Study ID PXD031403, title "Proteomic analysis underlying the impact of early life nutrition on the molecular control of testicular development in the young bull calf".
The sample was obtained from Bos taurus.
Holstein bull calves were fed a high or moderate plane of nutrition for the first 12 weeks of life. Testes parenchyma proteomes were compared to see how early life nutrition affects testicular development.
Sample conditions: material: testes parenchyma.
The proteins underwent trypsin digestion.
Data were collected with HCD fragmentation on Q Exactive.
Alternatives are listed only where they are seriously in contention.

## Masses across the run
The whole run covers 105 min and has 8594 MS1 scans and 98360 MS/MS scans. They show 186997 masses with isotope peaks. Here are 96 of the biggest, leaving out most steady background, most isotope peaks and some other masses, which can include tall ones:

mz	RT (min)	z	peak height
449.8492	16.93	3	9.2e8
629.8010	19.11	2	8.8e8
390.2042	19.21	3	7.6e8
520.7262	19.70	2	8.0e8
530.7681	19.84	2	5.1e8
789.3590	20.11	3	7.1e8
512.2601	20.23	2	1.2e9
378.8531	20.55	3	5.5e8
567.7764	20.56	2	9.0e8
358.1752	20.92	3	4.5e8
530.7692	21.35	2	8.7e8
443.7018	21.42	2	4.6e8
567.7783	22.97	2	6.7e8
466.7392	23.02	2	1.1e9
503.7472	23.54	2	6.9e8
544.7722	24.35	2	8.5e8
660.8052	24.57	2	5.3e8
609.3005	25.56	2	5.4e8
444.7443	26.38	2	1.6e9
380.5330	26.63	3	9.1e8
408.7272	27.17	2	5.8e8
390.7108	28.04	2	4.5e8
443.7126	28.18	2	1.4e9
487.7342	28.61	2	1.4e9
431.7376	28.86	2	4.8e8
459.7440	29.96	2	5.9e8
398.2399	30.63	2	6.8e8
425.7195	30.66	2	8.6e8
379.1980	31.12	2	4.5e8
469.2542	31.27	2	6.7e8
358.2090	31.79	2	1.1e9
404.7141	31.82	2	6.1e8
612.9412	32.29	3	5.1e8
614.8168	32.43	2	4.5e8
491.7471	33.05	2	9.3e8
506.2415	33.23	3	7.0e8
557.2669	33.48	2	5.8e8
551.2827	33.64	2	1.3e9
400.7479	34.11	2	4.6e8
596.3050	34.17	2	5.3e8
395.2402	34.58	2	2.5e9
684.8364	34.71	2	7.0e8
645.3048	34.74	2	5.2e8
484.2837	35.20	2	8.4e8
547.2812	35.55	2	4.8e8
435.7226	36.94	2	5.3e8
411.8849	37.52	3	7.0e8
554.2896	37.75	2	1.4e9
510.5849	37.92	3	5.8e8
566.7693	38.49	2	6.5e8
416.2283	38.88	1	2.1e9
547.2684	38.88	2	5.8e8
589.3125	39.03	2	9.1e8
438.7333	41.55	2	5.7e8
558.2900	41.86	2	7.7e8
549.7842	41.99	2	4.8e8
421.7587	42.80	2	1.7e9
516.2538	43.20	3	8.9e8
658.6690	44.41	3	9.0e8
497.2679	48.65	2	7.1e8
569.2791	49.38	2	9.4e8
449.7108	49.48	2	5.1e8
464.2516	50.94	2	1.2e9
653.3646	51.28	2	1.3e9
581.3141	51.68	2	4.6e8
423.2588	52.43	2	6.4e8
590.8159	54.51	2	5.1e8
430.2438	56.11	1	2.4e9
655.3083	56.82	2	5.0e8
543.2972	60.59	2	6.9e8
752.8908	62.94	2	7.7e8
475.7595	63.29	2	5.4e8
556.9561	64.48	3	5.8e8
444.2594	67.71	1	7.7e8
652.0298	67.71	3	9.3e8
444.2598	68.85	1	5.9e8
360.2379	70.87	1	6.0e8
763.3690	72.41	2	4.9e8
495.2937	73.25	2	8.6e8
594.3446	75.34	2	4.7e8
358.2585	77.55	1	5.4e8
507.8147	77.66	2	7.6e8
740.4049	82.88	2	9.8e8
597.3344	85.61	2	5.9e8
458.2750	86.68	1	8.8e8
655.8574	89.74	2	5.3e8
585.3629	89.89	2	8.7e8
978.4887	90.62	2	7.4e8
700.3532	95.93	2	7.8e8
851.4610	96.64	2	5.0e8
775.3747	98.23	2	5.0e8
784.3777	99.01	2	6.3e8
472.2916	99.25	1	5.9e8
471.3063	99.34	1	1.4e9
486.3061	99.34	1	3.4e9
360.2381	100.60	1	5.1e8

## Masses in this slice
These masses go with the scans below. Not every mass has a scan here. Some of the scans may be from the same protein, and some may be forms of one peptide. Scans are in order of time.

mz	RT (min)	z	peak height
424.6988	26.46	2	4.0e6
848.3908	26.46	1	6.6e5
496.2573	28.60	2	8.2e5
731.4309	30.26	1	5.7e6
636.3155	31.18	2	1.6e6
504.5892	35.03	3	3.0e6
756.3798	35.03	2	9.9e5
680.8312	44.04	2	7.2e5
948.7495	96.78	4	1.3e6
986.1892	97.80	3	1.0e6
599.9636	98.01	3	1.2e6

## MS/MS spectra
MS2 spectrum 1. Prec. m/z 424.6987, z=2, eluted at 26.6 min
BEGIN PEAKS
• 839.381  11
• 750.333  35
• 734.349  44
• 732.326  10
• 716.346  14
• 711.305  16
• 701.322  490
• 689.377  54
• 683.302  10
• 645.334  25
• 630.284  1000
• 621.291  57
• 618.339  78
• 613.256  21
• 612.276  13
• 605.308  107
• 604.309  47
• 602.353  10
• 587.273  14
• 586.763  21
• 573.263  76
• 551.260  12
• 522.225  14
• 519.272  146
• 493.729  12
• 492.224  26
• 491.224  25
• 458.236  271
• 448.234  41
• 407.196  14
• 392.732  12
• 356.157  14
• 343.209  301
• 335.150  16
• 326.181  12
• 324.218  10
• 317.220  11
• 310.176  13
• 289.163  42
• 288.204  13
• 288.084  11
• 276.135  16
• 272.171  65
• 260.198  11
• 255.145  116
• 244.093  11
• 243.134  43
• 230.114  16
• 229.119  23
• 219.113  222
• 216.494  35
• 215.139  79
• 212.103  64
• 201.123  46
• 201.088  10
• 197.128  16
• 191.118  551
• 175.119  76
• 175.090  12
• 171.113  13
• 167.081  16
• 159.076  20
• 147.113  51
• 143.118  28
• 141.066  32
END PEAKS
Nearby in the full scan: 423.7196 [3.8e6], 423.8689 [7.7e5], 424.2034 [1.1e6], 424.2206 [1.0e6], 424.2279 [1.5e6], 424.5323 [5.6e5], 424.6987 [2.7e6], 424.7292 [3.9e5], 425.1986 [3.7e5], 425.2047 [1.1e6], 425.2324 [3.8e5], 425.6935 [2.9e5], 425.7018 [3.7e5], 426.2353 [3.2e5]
What it could be:
- GGFEDAPR (prob. 0.99)
Assignments:
- 343.21: y3+
- 458.24: y4+
- 255.15: y2-NH3+
- 175.12: y1+
- 272.17: y2+
- 734.35: y6+
- 587.27: y5+
- 326.18: y3-NH3+

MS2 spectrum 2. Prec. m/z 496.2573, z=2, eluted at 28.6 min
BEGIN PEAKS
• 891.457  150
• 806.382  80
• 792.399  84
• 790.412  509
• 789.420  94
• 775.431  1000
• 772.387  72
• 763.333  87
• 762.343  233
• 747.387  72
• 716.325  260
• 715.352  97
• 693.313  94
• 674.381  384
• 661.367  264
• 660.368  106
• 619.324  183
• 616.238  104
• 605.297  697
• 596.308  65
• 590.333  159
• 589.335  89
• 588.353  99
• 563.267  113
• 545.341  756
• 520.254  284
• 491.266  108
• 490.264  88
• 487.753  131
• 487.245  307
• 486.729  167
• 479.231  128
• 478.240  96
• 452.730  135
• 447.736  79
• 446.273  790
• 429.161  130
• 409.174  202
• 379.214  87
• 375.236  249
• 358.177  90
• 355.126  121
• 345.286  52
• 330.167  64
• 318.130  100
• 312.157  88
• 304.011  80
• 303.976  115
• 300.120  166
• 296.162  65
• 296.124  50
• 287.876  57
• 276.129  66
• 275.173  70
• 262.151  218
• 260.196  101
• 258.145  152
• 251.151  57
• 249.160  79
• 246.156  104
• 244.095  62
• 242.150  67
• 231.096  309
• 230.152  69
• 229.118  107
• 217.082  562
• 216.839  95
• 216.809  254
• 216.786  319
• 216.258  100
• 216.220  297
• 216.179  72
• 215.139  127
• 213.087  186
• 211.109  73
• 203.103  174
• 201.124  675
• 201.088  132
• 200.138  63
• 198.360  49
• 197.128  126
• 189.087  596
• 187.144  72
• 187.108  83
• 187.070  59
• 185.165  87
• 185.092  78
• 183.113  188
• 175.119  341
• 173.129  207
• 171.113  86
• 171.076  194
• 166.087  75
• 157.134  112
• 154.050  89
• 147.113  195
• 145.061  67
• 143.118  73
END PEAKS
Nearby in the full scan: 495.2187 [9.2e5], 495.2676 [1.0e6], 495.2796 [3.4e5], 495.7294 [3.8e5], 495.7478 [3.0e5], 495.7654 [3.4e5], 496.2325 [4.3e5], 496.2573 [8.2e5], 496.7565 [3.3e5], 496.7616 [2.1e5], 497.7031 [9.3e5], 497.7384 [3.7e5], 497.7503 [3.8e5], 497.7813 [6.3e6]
What it could be:
- ESTEELRK (prob. 0.85)
Assignments:
- 775.43: y6+
- 545.34: y4+
- 189.09: a2+
- 217.08: b2+
- 674.38: y5+
- 147.11: y1+
- 300.12: b3-H2O+
- 429.16: b4-H2O+
- 318.13: b3+
- 379.21: y6-H2O++
Probably mixed in: VTEAVDVTR/2 at m/z 495.27, with y1+ 175.12, b2+ 201.12, b3+ 330.17, y3+ 375.24, y4+ 490.26, y5+ 589.34, y6+ 660.37

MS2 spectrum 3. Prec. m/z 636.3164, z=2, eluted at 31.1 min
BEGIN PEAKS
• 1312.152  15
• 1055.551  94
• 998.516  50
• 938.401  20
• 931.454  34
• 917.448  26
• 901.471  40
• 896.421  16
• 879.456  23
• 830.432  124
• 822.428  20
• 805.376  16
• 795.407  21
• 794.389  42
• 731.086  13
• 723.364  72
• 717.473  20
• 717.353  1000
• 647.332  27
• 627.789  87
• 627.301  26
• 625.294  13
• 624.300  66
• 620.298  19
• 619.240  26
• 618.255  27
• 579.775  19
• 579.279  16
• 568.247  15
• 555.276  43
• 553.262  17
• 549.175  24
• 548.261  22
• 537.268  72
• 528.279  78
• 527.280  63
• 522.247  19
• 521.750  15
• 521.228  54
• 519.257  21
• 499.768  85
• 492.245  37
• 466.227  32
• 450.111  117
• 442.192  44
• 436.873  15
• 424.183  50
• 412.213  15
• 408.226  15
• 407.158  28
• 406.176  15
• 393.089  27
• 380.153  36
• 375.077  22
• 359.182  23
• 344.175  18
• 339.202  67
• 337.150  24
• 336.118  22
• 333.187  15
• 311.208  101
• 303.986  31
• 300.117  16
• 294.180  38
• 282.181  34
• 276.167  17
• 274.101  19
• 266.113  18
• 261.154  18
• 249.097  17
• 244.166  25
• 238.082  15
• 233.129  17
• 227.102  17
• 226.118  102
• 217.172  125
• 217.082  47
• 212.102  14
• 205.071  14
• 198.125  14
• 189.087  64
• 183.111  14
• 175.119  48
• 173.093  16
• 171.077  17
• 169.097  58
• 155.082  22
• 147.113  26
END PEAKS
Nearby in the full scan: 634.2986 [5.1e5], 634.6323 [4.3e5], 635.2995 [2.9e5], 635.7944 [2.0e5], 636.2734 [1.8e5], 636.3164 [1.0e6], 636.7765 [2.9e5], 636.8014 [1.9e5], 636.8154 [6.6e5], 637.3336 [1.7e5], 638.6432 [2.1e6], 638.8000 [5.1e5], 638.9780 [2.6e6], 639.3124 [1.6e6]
What it could be:
- SEGPALPQSERT (prob. 0.99)
Assignments:
- 717.35: y6+
- 830.43: y7+
- 226.12: internal PQ
- 1055.55: y10+
- 627.79: precursor-NH3++
- 499.77: y9++
- 528.28: y10++
- 537.27: b6-H2O+
- 339.20: internal LPQ
- 189.09: a2+
- 527.28: a6+
- 169.10: internal PA
- 424.18: b5-H2O+
- 998.52: y9+
- 217.08: b2+
- 442.19: b5+
- 555.28: b6+
- 901.47: y8+
- 492.25: y4+
- 282.18: internal PAL
- 627.30: precursor-H2O++
- 359.18: y6++
- 155.08: internal GP
- 274.10: b3+
- 620.30: y5+
- 276.17: y2+
- 198.13: internal PQ-CO

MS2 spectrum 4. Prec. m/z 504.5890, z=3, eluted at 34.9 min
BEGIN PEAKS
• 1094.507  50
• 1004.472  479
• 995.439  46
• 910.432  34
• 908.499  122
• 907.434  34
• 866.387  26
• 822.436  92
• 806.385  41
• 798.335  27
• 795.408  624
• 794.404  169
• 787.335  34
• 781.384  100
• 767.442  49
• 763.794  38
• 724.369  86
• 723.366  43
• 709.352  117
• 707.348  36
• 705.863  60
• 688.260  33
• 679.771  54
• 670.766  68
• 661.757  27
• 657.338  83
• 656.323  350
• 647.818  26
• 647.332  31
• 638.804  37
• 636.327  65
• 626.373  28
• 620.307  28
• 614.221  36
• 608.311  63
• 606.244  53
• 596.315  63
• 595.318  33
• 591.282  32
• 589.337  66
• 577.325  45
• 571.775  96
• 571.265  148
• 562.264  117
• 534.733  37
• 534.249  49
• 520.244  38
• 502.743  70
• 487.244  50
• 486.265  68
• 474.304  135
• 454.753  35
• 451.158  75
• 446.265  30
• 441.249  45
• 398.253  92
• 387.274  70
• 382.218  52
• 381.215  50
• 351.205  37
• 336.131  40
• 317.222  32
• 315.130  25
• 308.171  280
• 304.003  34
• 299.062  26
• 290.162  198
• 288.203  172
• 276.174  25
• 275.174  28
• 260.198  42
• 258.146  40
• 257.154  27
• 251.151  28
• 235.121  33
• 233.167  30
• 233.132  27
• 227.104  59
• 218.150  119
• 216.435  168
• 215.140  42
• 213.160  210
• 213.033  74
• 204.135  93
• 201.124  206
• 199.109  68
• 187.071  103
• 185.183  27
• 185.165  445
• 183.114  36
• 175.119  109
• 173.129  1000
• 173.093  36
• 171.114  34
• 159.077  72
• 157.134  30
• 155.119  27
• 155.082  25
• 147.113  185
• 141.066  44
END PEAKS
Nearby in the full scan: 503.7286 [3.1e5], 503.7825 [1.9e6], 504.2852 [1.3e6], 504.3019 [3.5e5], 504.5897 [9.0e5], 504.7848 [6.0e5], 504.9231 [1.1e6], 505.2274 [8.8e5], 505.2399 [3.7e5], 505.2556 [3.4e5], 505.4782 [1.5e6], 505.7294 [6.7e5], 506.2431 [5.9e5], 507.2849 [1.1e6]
What it could be:
- TVGIHPTC[Carbamidomethyl]AEEVAK (prob. 0.99)
Assignments:
- 173.13: a2+
- 1004.47: y9+
- 656.32: y12++
- 308.17: internal GIH
- 201.12: b2+
- 147.11: y1+
- 571.27: y10++
- 218.15: y2+
- 562.26: y10-H2O++
- 502.74: y9++
- 705.86: y13++
- 806.39: y7+
- 258.15: b3+
- 638.80: b12-H2O++
- 183.11: b2-H2O+
- 907.43: y8+
- 688.26: internal PTC[Carbamidomethyl]AEE
- 317.22: y3+
- 647.33: y12-H2O++
- 446.27: y4+
- 647.82: b12++

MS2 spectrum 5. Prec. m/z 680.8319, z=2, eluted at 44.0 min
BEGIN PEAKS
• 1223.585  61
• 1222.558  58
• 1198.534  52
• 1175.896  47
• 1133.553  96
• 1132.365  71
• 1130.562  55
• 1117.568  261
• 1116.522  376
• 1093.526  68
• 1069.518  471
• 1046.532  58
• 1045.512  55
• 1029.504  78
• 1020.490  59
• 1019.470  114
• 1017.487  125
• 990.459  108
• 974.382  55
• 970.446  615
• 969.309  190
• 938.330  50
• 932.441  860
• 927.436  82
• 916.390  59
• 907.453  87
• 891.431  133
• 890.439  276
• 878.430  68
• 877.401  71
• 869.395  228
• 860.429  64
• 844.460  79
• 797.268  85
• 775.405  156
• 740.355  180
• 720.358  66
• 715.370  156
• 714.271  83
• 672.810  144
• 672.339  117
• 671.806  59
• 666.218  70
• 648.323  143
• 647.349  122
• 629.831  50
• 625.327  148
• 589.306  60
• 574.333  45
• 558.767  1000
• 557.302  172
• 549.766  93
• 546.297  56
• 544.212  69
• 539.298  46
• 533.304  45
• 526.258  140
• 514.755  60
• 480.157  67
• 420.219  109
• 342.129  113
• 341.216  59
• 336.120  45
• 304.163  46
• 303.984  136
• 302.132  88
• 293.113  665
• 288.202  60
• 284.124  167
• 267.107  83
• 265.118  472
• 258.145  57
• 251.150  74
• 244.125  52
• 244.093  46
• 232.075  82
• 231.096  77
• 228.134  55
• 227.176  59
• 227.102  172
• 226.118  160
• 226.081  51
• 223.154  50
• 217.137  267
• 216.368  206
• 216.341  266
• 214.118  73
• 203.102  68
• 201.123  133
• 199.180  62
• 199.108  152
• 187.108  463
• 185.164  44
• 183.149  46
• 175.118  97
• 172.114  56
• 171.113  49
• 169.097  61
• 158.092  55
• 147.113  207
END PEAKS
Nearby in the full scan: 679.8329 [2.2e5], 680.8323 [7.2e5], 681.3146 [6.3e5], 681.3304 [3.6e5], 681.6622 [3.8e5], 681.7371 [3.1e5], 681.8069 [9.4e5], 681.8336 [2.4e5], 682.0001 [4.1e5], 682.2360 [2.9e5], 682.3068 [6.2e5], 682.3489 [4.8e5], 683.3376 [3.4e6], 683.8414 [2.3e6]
What it could be:
- MLPEDGANLSSAR (prob. 0.99)
Assignments:
- 558.77: y11++
- 1116.52: y11+
- 890.44: y9+
- 217.14: a2+
- 775.41: y8+
- 647.35: y6+
- 1019.47: y10+
- 420.22: y4+
- 175.12: y1+
- 549.77: y11-H2O++
- 158.09: y1-NH3+
- 533.30: y5+

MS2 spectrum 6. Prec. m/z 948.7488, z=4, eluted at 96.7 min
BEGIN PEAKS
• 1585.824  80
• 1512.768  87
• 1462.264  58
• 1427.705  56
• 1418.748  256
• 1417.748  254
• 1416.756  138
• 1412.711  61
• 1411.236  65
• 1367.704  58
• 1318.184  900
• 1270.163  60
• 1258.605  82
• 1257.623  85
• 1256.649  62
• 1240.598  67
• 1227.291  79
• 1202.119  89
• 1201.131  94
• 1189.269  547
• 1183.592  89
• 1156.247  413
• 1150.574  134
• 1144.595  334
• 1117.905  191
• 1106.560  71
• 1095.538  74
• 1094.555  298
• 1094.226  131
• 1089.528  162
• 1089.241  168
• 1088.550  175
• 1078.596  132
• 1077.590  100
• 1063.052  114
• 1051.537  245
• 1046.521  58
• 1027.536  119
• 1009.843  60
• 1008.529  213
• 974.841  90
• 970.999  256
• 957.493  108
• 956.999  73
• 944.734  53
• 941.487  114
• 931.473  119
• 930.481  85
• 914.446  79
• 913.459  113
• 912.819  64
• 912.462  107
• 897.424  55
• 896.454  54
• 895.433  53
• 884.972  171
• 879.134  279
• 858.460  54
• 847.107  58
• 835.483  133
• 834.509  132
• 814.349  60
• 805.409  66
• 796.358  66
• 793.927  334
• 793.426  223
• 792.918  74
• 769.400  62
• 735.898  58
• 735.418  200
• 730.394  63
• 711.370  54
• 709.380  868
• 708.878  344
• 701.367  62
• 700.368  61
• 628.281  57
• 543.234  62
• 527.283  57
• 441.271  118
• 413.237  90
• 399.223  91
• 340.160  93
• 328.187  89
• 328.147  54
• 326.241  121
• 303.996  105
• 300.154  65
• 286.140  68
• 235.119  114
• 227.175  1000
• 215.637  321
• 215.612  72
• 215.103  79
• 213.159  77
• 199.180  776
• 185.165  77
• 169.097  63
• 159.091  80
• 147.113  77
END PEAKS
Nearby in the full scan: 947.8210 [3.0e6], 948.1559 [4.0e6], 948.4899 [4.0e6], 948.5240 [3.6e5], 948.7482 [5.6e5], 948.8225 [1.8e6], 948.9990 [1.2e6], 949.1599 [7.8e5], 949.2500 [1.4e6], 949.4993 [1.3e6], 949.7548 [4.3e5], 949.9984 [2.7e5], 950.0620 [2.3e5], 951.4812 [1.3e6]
What it could be:
- ILVDAQETTSVPHIYAIGDVAEGRPELTPTAIMAGR (prob. 0.90)
Assignments:
- 227.18: b2+
- 1318.18: y25++
- 199.18: a2+
- 1189.27: y34+++
- 1156.25: y33+++
- 1144.60: y22++
- 1094.56: y31+++ 13C
- 879.13: y25+++
- 971.00: y19++
- 1051.54: y30+++
- 1008.53: y29+++
- 1117.91: y32+++
- 884.97: y17++
- 1094.23: y31+++
- 326.24: b3+
- 1027.54: y20++
- 441.27: b4+
- 235.12: internal PH
- 1063.05: y21++
- 1201.13: y23++
- 399.22: internal LVDA
- 413.24: internal LTPT
- 974.84: y28+++
- 328.19: internal LVD
- 215.10: internal VD
- 213.16: internal LV
- 185.17: internal LV-CO
- 286.14: internal VDA
- 300.15: internal VAE
- 1411.24: y27++
- 769.40: b7+

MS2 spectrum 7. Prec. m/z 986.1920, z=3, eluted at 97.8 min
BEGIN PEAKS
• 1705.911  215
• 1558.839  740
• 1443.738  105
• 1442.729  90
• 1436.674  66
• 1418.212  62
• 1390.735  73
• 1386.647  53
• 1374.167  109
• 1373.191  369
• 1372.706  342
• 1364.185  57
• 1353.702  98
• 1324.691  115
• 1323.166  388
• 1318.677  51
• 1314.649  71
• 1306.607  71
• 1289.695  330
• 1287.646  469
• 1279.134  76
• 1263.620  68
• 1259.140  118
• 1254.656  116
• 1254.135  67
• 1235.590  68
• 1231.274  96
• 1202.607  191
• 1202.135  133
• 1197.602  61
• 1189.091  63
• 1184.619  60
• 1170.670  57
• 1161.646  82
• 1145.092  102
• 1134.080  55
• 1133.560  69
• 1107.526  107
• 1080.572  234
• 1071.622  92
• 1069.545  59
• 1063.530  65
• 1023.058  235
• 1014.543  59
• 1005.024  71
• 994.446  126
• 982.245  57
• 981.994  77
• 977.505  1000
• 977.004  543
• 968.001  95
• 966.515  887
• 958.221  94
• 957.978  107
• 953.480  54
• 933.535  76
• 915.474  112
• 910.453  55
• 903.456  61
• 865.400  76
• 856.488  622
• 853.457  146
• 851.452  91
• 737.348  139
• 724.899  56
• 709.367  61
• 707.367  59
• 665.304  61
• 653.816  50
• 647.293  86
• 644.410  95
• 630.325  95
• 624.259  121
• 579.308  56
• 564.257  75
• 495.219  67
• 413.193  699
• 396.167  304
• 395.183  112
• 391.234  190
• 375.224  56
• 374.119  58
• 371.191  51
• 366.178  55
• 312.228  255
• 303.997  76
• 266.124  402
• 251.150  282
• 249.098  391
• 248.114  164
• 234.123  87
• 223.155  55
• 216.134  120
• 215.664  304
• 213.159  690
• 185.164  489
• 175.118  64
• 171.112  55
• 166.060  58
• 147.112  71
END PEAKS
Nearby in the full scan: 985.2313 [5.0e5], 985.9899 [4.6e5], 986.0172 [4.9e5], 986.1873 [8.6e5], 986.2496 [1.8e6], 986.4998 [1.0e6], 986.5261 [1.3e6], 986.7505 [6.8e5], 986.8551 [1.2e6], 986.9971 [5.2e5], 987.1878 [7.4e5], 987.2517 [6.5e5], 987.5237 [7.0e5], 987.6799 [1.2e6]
What it could be:
- IVVAGNNEDIPFSRPADLDLIQSTPFK (prob. 0.90)
Assignments:
- 966.52: y17++
- 213.16: b2+
- 185.16: a2+
- 1287.65: y23++
- 1323.17: y24++
- 1372.71: y25++
- 312.23: b3+
- 1023.06: y18++
- 1080.57: y19++
- 391.23: y3+
- 1259.14: y22++
- 915.47: y25+++
- 1145.09: y20++
- 630.33: y11-NH3++
- 1161.65: y10+
- 1279.13: y23-NH3++
- 933.54: y8+
- 1314.65: y24-NH3++
- 147.11: y1+
- 1014.54: y18-NH3++
- 707.37: y6+
- 1364.19: y25-NH3++
- 579.31: y5+

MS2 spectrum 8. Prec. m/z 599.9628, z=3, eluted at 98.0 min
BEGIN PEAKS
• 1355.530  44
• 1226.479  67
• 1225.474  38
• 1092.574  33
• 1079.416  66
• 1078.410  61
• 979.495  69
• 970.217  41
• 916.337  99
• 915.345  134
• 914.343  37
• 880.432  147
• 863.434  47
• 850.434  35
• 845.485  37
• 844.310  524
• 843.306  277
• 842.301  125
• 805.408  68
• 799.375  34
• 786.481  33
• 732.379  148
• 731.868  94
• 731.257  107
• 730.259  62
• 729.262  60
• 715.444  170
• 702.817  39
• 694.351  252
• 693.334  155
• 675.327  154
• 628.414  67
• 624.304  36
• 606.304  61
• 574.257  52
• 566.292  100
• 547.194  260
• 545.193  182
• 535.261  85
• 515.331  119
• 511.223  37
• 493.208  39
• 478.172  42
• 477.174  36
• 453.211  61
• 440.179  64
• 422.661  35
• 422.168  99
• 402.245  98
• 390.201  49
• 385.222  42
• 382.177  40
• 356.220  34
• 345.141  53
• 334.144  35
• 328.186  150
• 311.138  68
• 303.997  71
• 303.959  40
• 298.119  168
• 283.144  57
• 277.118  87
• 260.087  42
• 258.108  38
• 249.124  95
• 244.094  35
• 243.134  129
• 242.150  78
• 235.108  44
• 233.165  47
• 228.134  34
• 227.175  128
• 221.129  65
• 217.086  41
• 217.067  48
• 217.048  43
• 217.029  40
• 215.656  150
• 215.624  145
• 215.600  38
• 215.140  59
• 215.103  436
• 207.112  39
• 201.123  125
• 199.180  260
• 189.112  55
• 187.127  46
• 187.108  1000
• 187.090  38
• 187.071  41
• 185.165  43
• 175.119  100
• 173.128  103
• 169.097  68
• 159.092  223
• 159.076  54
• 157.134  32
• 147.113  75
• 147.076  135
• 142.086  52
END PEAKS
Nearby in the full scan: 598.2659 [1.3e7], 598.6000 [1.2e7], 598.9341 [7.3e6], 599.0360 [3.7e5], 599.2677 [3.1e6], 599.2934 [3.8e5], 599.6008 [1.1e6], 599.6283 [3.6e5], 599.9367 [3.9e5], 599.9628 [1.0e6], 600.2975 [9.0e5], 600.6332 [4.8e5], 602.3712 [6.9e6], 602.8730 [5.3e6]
What it could be:
- SHDILQWVLQTDSQQ (prob. 0.90)
Assignments:
- 694.35: b6+
- 159.09: Imm-W
- 880.43: b7+
- 147.08: y1+
- 566.29: b5+
- 979.50: b8+
- 453.21: b4+
- 345.14: y3-NH3+
- 258.11: y2-NH3+
- 1092.57: b9+

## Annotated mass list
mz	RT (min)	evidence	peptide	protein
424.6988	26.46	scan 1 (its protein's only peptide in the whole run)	GGFEDAPR	OVOL1 (rests on one peptide)
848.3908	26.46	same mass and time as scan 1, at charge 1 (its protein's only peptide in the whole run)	GGFEDAPR	OVOL1 (rests on one peptide)
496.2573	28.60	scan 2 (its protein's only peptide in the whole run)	ESTEELRK	CCDC146 (rests on one peptide)
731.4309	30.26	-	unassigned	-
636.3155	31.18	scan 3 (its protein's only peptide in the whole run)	SEGPALPQSERT	IL15RA (rests on one peptide)
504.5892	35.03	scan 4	TVGIHPTC[Carbamidomethyl]AEEVAK	TXNRD2
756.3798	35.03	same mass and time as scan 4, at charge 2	TVGIHPTC[Carbamidomethyl]AEEVAK	TXNRD2
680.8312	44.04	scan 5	MLPEDGANLSSAR	MFF
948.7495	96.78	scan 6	ILVDAQETTSVPHIYAIGDVAEGRPELTPTAIMAGR	TXNRD2
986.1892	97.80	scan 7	IVVAGNNEDIPFSRPADLDLIQSTPFK	MFF
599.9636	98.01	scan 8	SHDILQWVLQTDSQQ	LRRC59

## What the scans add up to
- Scans 4 and 6: 2 peptides of Thioredoxin reductase 2, mitochondrial (TXNRD2, Q9N2I8). These scans cover residues 328-363 and 480-493 of its 511 residues.
- Scans 5 and 7: 2 peptides of Mitochondrial fission factor (MFF, A0A3Q1MNF4). These scans cover residues 83-109 and 188-200 of its 317 residues.